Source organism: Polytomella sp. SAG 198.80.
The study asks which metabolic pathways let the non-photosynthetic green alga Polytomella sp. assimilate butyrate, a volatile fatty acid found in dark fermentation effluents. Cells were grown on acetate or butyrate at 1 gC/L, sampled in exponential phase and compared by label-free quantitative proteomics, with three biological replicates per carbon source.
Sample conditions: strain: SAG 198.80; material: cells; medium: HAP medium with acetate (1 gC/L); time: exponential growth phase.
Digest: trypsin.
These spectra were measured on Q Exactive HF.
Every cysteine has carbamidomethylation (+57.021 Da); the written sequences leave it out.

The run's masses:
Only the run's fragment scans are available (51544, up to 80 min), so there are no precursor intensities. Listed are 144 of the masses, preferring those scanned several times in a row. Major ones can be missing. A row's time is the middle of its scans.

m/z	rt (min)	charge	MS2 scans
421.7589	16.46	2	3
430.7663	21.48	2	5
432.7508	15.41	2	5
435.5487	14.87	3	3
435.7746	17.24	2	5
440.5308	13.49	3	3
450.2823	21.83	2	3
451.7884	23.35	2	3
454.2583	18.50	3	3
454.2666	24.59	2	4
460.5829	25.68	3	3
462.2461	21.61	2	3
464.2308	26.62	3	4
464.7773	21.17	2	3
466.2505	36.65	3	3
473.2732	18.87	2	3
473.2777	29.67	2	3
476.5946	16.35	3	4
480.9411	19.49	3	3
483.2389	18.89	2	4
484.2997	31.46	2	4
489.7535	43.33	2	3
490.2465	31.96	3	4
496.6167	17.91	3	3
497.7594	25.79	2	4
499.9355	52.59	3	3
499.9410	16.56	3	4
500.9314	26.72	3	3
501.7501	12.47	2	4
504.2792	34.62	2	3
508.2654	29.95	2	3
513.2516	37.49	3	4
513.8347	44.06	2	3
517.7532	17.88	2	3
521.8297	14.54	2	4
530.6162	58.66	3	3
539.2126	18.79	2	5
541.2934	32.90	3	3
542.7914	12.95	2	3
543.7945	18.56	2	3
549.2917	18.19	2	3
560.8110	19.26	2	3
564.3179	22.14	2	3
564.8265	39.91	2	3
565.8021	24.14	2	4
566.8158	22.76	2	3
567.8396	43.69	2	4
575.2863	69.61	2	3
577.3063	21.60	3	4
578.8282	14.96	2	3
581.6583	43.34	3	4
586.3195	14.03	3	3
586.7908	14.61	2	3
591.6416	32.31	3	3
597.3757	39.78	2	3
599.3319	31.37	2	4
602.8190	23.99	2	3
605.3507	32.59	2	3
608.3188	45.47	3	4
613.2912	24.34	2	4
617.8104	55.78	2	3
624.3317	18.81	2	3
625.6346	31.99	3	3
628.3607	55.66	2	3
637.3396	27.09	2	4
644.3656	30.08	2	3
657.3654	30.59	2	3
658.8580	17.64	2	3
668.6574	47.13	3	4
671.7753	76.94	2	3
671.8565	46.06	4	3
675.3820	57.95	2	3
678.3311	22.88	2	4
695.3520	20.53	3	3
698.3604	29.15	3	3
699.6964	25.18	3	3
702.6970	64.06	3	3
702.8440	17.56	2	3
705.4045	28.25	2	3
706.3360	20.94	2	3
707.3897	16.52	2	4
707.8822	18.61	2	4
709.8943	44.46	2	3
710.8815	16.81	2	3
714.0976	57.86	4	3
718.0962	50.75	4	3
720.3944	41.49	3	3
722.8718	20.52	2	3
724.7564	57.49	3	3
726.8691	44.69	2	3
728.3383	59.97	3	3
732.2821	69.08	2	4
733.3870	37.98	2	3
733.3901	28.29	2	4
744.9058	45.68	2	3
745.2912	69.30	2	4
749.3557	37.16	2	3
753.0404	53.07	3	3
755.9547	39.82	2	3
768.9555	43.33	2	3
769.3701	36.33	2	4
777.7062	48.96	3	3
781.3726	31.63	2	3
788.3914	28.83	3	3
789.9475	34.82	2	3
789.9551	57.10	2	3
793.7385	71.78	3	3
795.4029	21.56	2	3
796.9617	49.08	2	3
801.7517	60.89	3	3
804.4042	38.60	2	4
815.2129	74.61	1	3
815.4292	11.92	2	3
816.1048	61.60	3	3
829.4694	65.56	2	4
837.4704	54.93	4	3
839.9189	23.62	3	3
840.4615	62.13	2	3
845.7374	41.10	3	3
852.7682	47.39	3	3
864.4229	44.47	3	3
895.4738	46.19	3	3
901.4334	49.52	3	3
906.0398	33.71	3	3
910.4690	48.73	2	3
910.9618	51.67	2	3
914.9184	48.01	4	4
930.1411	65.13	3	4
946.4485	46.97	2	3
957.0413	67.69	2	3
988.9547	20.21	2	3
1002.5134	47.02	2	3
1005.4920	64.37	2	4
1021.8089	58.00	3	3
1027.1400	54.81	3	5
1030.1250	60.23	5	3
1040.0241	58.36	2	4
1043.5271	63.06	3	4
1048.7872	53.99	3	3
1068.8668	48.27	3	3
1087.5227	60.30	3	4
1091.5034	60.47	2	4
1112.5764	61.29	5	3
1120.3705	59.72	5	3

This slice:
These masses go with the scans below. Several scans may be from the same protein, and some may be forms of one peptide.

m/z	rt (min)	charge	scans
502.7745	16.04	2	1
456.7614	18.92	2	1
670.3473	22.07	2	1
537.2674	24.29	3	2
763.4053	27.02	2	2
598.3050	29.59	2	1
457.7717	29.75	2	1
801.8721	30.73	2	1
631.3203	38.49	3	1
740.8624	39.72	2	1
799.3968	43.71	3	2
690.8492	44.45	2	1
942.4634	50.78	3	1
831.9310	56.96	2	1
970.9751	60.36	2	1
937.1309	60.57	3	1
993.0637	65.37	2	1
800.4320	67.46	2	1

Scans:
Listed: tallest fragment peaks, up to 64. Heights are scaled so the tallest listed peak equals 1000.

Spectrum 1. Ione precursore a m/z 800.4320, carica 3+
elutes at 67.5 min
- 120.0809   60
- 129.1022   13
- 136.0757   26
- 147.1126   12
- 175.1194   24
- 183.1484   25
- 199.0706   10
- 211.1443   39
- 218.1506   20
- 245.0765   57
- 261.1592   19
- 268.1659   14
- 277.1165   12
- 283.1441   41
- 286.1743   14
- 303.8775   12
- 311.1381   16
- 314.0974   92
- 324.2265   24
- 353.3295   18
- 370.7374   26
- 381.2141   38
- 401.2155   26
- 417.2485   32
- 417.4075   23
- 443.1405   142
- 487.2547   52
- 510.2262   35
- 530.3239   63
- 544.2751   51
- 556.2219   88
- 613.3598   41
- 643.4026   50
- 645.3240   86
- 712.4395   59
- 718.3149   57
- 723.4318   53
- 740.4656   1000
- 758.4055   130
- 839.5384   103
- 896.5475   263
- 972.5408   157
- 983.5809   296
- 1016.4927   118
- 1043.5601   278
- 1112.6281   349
Interpretation: FYFGDSVLPLFESGVPLLLER picked at isotope +1
Chance of being right: 0.99
Peak labels: 120.0809 imm F, 136.0757 imm Y, 175.1194 y1+, 183.1484 int(LP-CO), 211.1443 int(LP), 261.1592 int(LF), 277.1165 int(FE), 283.1441 a2+, 311.1381 b2+, 324.2265 int(LPL), 370.7374 y6++, 417.2485 y3+, 487.2547 int(PLFE), 530.3239 y4+, 643.4026 y5+, 723.4318 y6-NH3+, 740.4656 y6+, 839.5384 y7+, 896.5475 y8+, 983.5809 y9+, 1112.6281 y10+

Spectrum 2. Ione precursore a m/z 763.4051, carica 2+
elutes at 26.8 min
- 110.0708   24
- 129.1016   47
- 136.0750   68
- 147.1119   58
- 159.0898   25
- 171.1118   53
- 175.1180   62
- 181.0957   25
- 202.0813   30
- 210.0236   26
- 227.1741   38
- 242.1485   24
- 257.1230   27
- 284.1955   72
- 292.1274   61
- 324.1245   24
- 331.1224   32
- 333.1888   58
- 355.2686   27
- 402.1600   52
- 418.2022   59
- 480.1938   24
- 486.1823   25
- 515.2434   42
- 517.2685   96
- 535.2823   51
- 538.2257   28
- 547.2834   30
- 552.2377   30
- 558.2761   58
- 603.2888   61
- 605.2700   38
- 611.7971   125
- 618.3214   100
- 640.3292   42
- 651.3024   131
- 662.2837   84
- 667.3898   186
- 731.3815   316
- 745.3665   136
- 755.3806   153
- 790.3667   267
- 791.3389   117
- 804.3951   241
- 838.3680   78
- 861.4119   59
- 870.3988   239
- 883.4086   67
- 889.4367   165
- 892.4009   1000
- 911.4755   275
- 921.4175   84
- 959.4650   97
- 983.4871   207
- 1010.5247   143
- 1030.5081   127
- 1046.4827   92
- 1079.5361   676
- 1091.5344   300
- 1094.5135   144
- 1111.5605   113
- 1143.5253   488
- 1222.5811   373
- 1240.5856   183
Interpretation: LLGVPAEDPM[Oxidation]AVAAR
Chance of being right: 0.65
Also possible: none of these (0.35)
Peak labels: 175.1180 y1+, 227.1741 b2+, 284.1955 b3+, 731.3815 y7+, 1046.4827 y10+, 1079.5361 y11-CH4SO+

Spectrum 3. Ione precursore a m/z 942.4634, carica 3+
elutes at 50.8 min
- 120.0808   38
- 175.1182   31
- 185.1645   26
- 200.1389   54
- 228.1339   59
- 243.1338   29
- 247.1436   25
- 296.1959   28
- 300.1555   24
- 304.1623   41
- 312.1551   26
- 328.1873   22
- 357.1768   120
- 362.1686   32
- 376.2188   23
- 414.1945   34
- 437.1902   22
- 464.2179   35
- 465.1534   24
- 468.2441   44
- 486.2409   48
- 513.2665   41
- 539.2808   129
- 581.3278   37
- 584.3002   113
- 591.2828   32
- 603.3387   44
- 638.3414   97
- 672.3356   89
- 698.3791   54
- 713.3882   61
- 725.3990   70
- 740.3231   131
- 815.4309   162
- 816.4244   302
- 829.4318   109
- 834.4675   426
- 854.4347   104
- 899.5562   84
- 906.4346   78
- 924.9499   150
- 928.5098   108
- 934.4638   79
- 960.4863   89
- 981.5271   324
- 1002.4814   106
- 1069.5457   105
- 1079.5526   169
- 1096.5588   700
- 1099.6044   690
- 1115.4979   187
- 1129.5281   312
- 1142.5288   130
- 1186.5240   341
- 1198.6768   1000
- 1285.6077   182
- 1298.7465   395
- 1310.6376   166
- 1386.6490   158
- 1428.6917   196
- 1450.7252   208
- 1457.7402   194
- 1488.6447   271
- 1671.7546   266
Interpretation: VFDLLHEM[Oxidation]GATEEQLDFPVVYASAK
Chance of being right: 0.99
Peak labels: 120.0808 imm F, 200.1389 y2-H2O+, 247.1436 b2+, 296.1959 int(PVV), 357.1768 int(QLD), 362.1686 b3+, 376.2188 y4+, 539.2808 y5+, 638.3414 y6+, 725.3990 b6+, 834.4675 y8+, 854.4347 b7+, 981.5271 y9+, 1079.5526 y10-NH3+, 1096.5588 y10+, 1129.5281 b10+, 1488.6447 b13+

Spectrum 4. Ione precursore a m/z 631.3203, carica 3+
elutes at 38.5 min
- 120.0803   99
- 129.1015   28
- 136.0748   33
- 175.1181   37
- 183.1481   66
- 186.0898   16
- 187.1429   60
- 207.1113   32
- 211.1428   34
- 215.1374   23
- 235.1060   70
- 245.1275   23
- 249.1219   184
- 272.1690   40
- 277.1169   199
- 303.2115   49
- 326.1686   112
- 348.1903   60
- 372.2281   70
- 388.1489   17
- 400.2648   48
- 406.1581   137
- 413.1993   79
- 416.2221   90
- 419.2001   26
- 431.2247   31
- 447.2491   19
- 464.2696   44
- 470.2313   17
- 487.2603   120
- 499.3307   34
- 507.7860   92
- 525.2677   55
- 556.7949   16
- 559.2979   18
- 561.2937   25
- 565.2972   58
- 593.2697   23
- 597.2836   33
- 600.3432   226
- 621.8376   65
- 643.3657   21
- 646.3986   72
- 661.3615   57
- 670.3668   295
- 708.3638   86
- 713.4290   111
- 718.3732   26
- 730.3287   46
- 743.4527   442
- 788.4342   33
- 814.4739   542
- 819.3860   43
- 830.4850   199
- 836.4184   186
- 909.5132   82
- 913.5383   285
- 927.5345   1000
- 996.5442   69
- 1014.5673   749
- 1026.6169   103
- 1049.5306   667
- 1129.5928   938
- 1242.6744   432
Interpretation: FEEFPLDSPSPFVKPR
Chance of being right: 0.99
Peak labels: 120.0803 imm F, 175.1181 y1+, 183.1481 int(PL-CO), 211.1428 int(PL), 245.1275 int(FP), 249.1219 a2+, 272.1690 y2+, 277.1169 b2+, 326.1686 int(PLD), 372.2281 y6++, 388.1489 b3-H2O+, 400.2648 y3+, 406.1581 b3+, 413.1993 int(PLDS), 431.2247 int(SPFV), 464.2696 y8++, 499.3307 y4+, 507.7860 y9++, 565.2972 y10++, 597.2836 int(PLDSPS), 621.8376 y11++, 646.3986 y5+, 661.3615 y12-H2O++, 670.3668 y12++, 743.4527 y6+, 830.4850 y7+, 909.5132 y8-H2O+, 927.5345 y8+, 996.5442 y9-H2O+, 1014.5673 y9+, 1129.5928 y10+, 1242.6744 y11+

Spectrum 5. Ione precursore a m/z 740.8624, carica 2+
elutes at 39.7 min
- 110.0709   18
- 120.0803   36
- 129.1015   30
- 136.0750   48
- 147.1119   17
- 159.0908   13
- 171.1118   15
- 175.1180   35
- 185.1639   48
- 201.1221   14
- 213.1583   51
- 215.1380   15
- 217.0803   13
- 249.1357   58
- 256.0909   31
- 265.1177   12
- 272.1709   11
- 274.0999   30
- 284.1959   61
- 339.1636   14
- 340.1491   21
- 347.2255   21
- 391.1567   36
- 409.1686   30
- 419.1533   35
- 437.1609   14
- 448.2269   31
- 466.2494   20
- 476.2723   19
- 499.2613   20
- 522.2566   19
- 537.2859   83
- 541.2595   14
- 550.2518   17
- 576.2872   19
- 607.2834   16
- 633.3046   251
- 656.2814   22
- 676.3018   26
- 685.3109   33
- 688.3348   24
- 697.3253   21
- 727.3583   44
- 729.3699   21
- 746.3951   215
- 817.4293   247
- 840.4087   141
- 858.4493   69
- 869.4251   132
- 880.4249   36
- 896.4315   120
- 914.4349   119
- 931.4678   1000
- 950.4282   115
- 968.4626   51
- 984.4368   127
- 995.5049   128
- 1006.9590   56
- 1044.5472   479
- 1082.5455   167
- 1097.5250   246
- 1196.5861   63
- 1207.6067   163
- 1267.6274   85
Interpretation: N[Deamidated]GTYINALGQSWR
Chance of being right: 0.98
Peak labels: 136.0750 imm Y, 159.0908 imm W, 171.1118 int(LG), 175.1180 y1+, 256.0909 b3-H2O+, 265.1177 int(TY), 274.0999 b3+, 409.1686 a4+, 419.1533 b4-H2O+, 437.1609 b4+, 448.2269 y3+, 466.2494 y8++, 550.2518 b5+, 576.2872 y4+, 633.3046 y5+, 729.3699 y6-NH3+, 746.3951 y6+, 817.4293 y7+, 914.4349 y8-NH3+, 931.4678 y8+, 1044.5472 y9+, 1207.6067 y10+

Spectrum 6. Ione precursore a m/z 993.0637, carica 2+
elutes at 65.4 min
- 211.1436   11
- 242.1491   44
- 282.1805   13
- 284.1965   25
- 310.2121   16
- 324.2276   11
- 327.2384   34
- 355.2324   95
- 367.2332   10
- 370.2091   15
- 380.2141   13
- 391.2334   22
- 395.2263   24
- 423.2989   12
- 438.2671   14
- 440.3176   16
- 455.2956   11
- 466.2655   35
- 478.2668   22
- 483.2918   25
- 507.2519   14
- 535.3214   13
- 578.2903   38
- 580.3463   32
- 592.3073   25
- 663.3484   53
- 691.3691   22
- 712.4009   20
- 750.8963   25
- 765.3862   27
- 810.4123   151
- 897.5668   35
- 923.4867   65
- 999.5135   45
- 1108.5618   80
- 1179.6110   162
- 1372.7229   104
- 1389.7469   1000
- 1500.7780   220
Interpretation: IGLALQPIANALFANSPFK
Chance of being right: 0.99
Peak labels: 211.1436 int(PI), 242.1491 int(LQ), 282.1805 int(PIA), 284.1965 b3+, 327.2384 a4+, 355.2324 b4+, 370.2091 int(IANA), 391.2334 y3+, 478.2668 y4+, 580.3463 int(PIANAL), 592.3073 y5+, 663.3484 y6+, 750.8963 y14-NH3++, 810.4123 y7+, 923.4867 y8+, 1179.6110 y11+, 1372.7229 y13-NH3+, 1389.7469 y13+, 1500.7780 y14-NH3+

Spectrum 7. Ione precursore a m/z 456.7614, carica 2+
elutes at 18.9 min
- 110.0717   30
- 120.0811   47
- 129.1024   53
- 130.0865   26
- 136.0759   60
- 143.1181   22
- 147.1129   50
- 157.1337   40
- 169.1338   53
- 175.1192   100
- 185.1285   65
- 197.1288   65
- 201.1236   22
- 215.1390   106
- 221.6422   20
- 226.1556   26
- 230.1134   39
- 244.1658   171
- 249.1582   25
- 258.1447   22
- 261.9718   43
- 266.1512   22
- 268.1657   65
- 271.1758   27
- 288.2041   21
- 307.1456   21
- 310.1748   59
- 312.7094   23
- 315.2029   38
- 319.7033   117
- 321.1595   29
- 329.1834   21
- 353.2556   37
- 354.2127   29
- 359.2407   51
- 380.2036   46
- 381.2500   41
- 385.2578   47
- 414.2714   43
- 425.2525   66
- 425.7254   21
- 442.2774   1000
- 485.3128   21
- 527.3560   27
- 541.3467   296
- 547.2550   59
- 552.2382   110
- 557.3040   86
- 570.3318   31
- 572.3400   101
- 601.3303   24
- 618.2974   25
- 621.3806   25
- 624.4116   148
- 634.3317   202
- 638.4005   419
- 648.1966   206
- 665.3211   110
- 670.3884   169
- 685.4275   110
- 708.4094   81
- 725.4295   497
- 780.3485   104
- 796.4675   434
Interpretation: EILDPVAR
Chance of being right: 0.60
Also possible: none of these (0.40)
Peak labels: 175.1192 y1+, 215.1390 a2+, 221.6422 y4++, 268.1657 int(PVA), 425.2525 y4-NH3+, 442.2774 y4+, 557.3040 y5+, 670.3884 y6+

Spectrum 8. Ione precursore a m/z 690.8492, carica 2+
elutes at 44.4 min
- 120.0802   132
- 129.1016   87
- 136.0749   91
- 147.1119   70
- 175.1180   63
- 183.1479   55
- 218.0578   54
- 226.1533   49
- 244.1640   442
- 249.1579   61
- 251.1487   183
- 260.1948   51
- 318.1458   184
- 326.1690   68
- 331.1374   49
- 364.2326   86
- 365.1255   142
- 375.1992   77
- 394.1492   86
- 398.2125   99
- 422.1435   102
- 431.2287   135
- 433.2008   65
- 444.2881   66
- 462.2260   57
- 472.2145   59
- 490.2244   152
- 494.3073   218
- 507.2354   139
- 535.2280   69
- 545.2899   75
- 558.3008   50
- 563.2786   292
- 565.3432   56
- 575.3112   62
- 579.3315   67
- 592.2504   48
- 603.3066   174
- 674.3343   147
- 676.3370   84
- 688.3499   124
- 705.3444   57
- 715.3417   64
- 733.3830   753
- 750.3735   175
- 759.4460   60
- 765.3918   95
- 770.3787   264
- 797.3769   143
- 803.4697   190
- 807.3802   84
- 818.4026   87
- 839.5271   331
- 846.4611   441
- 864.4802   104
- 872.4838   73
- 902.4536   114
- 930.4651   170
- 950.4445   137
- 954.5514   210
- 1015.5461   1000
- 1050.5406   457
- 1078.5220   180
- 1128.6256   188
Interpretation: LGCGFIGLGFDPK
Chance of being right: 0.99
Peak labels: 120.0802 imm F, 129.1016 y1-H2O+, 147.1119 y1+, 226.1533 y2-H2O+, 244.1640 y2+, 331.1374 b3+, 365.1255 int(CGF), 375.1992 int(GFIG), 422.1435 int(GCGF), 507.2354 a5+, 535.2280 b5+, 563.2786 y5+, 733.3830 y7+, 846.4611 y8+

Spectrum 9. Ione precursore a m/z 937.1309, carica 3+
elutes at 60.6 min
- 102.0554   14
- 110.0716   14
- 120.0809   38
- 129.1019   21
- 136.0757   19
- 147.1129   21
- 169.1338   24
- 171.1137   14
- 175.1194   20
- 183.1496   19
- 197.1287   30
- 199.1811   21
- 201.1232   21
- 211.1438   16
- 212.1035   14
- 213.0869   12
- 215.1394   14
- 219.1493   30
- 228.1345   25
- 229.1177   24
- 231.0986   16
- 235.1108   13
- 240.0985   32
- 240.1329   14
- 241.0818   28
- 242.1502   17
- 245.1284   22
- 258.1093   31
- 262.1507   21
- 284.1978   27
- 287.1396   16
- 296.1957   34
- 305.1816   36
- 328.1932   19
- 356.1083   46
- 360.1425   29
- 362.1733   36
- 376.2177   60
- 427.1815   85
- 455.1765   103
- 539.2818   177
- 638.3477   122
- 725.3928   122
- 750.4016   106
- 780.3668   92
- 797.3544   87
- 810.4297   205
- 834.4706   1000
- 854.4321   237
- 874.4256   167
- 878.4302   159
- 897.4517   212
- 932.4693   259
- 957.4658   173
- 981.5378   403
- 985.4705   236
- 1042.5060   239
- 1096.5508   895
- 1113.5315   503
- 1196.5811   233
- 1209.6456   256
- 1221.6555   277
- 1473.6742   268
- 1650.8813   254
Compared with scan 3, this peptide measures about 16.00 Da lighter. The peaks in common include scan 3's b6+, b7+, y4+, y5+, y6+, y8+, y9+ and y10+. Shifted by that mass: that scan's b10+ to 1113.5315.
Interpretation: VFDLLHEMGATEEQLDFPVVYASAK
Chance of being right: 0.99
Peak labels: 102.0554 imm E, 110.0716 imm H, 120.0809 imm F, 129.1019 y1-H2O+, 136.0757 imm Y, 147.1129 y1+, 169.1338 int(PV-CO), 197.1287 int(PV), 201.1232 y2-NH3+, 213.0869 int(TE-H2O), 219.1493 a2+, 229.1177 int(DL), 231.0986 int(TE), 240.0985 int(EQ-H2O), 242.1502 int(QL), 245.1284 int(FP), 258.1093 int(EQ), 296.1957 int(PVV), 305.1816 y3+, 362.1733 b3+, 376.2177 y4+, 539.2818 y5+, 638.3477 y6+, 725.3928 b6+, 834.4706 y8+, 854.4321 b7+, 981.5378 y9+, 985.4705 b8+, 1042.5060 b9+, 1096.5508 y10+, 1113.5315 b10+, 1196.5811 b11-H2O+, 1209.6456 y11+

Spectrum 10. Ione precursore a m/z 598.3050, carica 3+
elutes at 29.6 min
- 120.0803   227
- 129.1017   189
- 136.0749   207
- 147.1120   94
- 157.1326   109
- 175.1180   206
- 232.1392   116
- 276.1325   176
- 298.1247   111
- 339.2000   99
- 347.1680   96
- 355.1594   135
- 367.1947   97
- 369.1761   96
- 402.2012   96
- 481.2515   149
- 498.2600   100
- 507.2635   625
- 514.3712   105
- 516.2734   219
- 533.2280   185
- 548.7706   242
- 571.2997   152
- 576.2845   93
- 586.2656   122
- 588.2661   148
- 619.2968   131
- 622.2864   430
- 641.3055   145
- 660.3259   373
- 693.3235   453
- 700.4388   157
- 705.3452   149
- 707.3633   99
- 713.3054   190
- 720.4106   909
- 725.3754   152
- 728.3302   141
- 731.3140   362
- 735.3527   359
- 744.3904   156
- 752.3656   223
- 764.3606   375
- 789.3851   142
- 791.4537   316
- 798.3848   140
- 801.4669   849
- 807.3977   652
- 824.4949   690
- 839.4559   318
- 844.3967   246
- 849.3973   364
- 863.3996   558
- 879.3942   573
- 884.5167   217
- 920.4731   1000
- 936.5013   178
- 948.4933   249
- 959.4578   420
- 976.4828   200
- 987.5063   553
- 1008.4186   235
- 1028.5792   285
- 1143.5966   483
Interpretation: KGEEEASIM[Oxidation]TGELLLR picked at isotope +1
Chance of being right: 0.85
Also possible: none of these (0.15)
Peak labels: 175.1180 y1+, 514.3712 y4+, 700.4388 y6+, 713.3054 b7-H2O+, 731.3140 b7+, 801.4669 y7+, 844.3967 b8+, 884.5167 y8-CH4SO+, 948.4933 y8+

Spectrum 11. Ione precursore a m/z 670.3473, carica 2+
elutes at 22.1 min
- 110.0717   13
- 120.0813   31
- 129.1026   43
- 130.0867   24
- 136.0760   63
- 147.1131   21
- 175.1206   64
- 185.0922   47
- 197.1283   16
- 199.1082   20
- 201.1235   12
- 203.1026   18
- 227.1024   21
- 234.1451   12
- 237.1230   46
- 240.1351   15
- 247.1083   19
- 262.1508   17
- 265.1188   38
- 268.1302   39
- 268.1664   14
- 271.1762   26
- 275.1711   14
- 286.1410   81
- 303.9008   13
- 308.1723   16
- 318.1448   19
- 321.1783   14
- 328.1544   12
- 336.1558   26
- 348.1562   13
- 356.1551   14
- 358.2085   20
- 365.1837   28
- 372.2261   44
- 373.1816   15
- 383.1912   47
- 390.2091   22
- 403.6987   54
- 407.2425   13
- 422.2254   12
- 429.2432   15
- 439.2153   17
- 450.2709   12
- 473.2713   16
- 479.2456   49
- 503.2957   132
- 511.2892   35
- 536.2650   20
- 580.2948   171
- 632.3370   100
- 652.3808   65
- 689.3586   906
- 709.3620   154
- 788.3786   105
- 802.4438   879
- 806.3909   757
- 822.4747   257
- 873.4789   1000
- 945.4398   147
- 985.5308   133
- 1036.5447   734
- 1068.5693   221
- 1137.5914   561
Interpretation: TTTYALGELQSR
Chance of being right: 0.99
Peak labels: 136.0760 imm Y, 175.1206 y1+, 185.0922 b2-H2O+, 203.1026 b2+, 237.1230 int(TY-CO), 247.1083 int(TY-H2O), 262.1508 y2+, 265.1188 int(TY), 286.1410 b3-H2O+, 318.1448 int(TYA-H2O), 336.1558 int(TYA), 373.1816 y3-NH3+, 390.2091 y3+, 503.2957 y4+, 632.3370 y5+, 689.3586 y6+, 802.4438 y7+, 873.4789 y8+, 1036.5447 y9+, 1137.5914 y10+

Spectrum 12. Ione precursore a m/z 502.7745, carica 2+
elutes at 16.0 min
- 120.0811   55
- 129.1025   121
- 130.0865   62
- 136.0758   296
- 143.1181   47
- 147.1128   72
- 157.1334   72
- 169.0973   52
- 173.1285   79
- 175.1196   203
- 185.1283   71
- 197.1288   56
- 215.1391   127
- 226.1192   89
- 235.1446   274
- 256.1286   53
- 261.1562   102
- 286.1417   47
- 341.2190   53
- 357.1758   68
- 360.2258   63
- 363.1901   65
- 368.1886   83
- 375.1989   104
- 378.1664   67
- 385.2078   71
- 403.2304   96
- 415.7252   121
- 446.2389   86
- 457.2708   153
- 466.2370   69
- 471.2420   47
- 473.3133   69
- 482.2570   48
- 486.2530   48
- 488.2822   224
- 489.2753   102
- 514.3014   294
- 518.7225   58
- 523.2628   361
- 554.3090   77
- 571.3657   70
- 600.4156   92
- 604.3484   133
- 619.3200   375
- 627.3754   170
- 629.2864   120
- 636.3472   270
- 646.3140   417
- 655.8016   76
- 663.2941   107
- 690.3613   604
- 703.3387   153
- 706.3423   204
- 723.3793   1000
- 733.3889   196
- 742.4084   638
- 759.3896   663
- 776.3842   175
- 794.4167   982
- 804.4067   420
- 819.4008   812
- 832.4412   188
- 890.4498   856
Interpretation: YVDIGPVNK
Chance of being right: 0.99
Peak labels: 129.1025 y1-H2O+, 130.0865 y1-NH3+, 136.0758 imm Y, 147.1128 y1+, 235.1446 a2+, 261.1562 y2+, 360.2258 y3+, 363.1901 y7-NH3++, 378.1664 b3+, 457.2708 y4+, 514.3014 y5+, 627.3754 y6+, 742.4084 y7+

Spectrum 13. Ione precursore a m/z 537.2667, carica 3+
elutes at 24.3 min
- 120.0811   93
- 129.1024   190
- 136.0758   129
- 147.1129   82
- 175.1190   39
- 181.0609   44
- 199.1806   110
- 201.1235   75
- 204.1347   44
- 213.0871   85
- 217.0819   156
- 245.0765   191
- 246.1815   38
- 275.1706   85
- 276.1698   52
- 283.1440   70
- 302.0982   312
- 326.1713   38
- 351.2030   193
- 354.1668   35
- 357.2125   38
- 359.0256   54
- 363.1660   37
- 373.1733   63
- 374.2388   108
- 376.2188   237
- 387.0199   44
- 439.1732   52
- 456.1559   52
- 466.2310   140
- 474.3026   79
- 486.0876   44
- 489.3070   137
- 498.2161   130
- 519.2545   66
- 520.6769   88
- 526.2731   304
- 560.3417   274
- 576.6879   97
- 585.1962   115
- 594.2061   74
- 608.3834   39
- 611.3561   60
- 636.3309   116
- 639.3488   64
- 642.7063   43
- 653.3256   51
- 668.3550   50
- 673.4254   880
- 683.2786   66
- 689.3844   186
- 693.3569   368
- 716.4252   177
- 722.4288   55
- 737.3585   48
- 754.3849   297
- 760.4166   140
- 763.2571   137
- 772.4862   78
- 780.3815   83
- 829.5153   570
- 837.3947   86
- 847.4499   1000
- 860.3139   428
Interpretation: FKPDLGDGSGVADGFK
Chance of being right: 0.90
Peak labels: 120.0811 imm F, 129.1024 y1-H2O+, 147.1129 y1+, 276.1698 b2+, 351.2030 y3+, 466.2310 y4+, 519.2545 y5-H2O+, 636.3309 y6+, 693.3569 y7+, 780.3815 y8+, 837.3947 y9+

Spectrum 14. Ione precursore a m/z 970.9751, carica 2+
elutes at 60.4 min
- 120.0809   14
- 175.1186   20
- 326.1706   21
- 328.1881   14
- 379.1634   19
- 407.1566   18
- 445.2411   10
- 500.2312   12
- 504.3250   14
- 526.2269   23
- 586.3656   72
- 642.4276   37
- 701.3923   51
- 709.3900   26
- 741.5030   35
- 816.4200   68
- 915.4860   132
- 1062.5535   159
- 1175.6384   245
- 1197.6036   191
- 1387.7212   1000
Interpretation: FSDGFPDLFVDDAINIR
Chance of being right: 0.99
Peak labels: 120.0809 imm F, 175.1186 y1+, 326.1706 int(PDL), 379.1634 a4+, 407.1566 b4+, 586.3656 y5+, 701.3923 y6+, 816.4200 y7+, 915.4860 y8+, 1062.5535 y9+, 1175.6384 y10+, 1387.7212 y12+

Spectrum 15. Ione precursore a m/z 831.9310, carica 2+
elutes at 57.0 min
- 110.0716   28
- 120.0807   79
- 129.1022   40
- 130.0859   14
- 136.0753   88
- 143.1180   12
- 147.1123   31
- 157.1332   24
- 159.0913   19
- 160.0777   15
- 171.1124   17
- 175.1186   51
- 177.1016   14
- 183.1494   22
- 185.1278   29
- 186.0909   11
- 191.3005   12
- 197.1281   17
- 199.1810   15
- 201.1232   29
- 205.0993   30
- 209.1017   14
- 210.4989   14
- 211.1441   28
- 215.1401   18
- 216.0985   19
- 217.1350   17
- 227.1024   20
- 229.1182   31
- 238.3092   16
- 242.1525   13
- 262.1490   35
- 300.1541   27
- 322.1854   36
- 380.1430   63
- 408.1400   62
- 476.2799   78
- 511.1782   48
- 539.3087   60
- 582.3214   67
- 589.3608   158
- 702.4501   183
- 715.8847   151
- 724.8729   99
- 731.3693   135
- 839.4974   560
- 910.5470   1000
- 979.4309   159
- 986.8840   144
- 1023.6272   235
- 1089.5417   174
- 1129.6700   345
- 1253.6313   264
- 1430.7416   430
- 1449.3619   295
Interpretation: MTYDEIAHILSTLR
Chance of being right: 0.99
Peak labels: 110.0716 imm H, 136.0753 imm Y, 157.1332 int(IA-CO), 175.1186 y1+, 185.1278 int(IA), 197.1281 int(TL-H2O), 201.1232 int(LS), 205.0993 a2+, 209.1017 int(AH), 215.1401 int(TL), 322.1854 int(IAH), 380.1430 int(TYD), 408.1400 int(YDE), 476.2799 y4+, 511.1782 b4+, 589.3608 y5+, 702.4501 y6+, 715.8847 y12++, 839.4974 y7+, 910.5470 y8+, 1023.6272 y9+, 1430.7416 y12+

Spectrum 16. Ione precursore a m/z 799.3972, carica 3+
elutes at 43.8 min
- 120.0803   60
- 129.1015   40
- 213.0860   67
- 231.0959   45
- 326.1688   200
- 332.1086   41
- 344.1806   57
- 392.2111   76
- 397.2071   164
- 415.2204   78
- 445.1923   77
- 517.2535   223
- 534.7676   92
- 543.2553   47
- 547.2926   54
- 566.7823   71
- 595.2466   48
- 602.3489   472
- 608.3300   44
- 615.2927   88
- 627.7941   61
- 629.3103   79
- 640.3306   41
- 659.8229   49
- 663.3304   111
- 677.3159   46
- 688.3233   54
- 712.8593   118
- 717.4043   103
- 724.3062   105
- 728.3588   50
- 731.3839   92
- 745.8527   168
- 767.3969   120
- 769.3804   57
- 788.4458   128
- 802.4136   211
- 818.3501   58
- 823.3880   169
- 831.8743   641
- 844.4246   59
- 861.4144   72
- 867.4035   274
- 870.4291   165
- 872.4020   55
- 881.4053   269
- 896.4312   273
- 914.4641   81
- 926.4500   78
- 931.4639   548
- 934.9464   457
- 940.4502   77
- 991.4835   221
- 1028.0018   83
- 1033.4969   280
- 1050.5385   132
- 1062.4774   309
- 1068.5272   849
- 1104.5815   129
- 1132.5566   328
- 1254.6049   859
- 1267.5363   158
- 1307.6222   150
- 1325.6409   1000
Interpretation: ETIAIESDLVAWHEAEPLTGSK
Chance of being right: 0.99
Peak labels: 129.1015 y1-H2O+, 213.0860 b2-H2O+, 231.0959 b2+, 326.1688 b3-H2O+, 332.1086 int(ESD), 344.1806 b3+, 392.2111 y4+, 397.2071 b4-H2O+, 415.2204 b4+, 445.1923 int(IESD), 534.7676 y10++, 602.3489 y6+, 663.3304 y12++, 712.8593 y13++, 731.3839 y7+, 861.4144 y16-H2O++, 870.4291 y16++, 931.4639 y9+, 934.9464 y17++, 991.4835 y18++, 1068.5272 y10+, 1254.6049 y11+, 1307.6222 y12-H2O+, 1325.6409 y12+

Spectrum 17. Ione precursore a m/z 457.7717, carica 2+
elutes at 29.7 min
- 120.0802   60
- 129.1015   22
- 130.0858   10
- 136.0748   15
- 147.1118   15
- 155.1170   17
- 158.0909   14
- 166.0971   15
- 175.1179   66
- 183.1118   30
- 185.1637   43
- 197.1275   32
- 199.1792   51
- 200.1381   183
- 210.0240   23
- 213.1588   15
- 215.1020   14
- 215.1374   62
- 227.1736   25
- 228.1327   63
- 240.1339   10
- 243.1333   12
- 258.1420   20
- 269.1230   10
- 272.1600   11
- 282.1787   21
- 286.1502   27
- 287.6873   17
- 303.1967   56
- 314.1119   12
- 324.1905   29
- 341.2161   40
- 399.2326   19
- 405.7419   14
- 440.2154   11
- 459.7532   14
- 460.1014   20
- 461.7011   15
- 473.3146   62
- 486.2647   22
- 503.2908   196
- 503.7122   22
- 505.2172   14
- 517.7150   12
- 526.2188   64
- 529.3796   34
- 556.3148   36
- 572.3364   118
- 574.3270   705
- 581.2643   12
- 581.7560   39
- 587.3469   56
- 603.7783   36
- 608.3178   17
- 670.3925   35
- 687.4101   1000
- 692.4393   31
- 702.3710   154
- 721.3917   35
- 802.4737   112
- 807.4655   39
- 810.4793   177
Interpretation: NLLASLGAR
Chance of being right: 0.80
Also possible: none of these (0.20)
Peak labels: 158.0909 y1-NH3+, 175.1179 y1+, 199.1792 int(LL-CO), 200.1381 a2+, 227.1736 int(LL), 228.1327 b2+, 240.1339 int(SLG-H2O), 258.1420 int(SLG), 272.1600 int(LAS), 286.1502 y3-NH3+, 324.1905 b3-NH3+, 341.2161 b3+, 399.2326 y4-NH3+, 486.2647 y5-NH3+, 503.2908 y5+, 556.3148 y6-H2O+, 574.3270 y6+, 687.4101 y7+

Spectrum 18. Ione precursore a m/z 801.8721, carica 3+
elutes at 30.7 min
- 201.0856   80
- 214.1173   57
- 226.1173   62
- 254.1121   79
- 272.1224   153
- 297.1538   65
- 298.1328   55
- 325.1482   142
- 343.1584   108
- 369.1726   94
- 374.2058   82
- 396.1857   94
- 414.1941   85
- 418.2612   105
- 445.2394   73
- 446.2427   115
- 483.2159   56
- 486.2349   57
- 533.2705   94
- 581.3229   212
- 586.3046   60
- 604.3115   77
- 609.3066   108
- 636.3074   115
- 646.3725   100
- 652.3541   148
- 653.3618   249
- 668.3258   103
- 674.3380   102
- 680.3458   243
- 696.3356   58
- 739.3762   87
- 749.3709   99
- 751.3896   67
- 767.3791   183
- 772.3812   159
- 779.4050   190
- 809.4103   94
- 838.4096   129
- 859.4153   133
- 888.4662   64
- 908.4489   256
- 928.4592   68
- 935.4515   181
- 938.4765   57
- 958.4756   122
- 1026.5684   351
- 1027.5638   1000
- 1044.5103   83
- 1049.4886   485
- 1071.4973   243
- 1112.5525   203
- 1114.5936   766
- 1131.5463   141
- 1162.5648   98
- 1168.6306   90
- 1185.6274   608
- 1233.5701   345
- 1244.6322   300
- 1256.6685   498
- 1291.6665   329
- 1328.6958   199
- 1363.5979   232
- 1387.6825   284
Interpretation: none found

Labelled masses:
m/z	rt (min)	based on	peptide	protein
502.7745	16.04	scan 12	YVDIGPVNK	Squalene cyclase N-terminal domain-containing protein (A0A7S0UZ94)
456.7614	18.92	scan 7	EILDPVAR (uncertain)	Tr-type G domain-containing protein (A0A7S0UNC2), if the peptide is right
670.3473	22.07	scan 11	TTTYALGELQSR	Tr-type G domain-containing protein (A0A7S0UNC2)
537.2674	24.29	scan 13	FKPDLGDGSGVADGFK	ribose-phosphate diphosphokinase (A0A7S0YMS6)
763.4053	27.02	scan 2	LLGVPAEDPM[Oxidation]AVAAR (uncertain)	Squalene cyclase N-terminal domain-containing protein (A0A7S0UZ94), if the peptide is right
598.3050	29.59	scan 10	KGEEEASIM[Oxidation]TGELLLR picked at isotope +1	Uridine diphosphate glucose pyrophosphatase NUDT14 (A0A7S0UJ76)
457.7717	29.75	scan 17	NLLASLGAR (uncertain)	ribose-phosphate diphosphokinase (A0A7S0YMS6), if the peptide is right
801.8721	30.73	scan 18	not assigned	-
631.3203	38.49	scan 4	FEEFPLDSPSPFVKPR	Uridine diphosphate glucose pyrophosphatase NUDT14 (A0A7S0UJ76)
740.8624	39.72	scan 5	N[Deamidated]GTYINALGQSWR	Glutamate--cysteine ligase (A0A7S0V987)
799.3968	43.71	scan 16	ETIAIESDLVAWHEAEPLTGSK	Alpha-glucan water dikinase phosphohistidine-like domain-containing protein (A0A7S0VAE2)
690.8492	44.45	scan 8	LGCGFIGLGFDPK	Glutamate--cysteine ligase (A0A7S0V987)
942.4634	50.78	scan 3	VFDLLHEM[Oxidation]GATEEQLDFPVVYASAK	Tr-type G domain-containing protein (A0A7S0UNC2)
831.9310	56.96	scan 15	MTYDEIAHILSTLR	Glutamate--cysteine ligase (A0A7S0V987)
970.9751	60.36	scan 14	FSDGFPDLFVDDAINIR	ribose-phosphate diphosphokinase (A0A7S0YMS6)
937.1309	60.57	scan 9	VFDLLHEMGATEEQLDFPVVYASAK	Tr-type G domain-containing protein (A0A7S0UNC2)
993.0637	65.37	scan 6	IGLALQPIANALFANSPFK	Glutamate--cysteine ligase (A0A7S0V987)
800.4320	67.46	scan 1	FYFGDSVLPLFESGVPLLLER picked at isotope +1	ribose-phosphate diphosphokinase (A0A7S0YMS6)

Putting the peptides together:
- Scans 1, 13 and 14: 3 peptides of ribose-phosphate diphosphokinase (PPAR00522_LOCUS17042, A0A7S0YMS6, Polytomella parva). These scans cover residues 72-88, 178-198 and 303-318 of its 354 residues. Scan 17 may belong here too.
- Scans 3, 9 and 11: 2 peptides of Tr-type G domain-containing protein (PPAR00522_LOCUS1268, A0A7S0UNC2, Polytomella parva). These scans cover residues 233-257 and 636-647 of its 749 residues. Scan 7 may belong here too.
- Scans 4 and 10: 2 peptides of Uridine diphosphate glucose pyrophosphatase NUDT14 (PPAR00522_LOCUS682, A0A7S0UJ76, Polytomella parva). These scans cover residues 92-107 and 300-315 of its 320 residues.
- Scans 5, 6, 8 and 15: 4 peptides of Glutamate--cysteine ligase (PPAR00522_LOCUS14924, A0A7S0V987, Polytomella parva). These scans cover residues 88-101, 164-176, 232-250 and 304-316 of its 483 residues.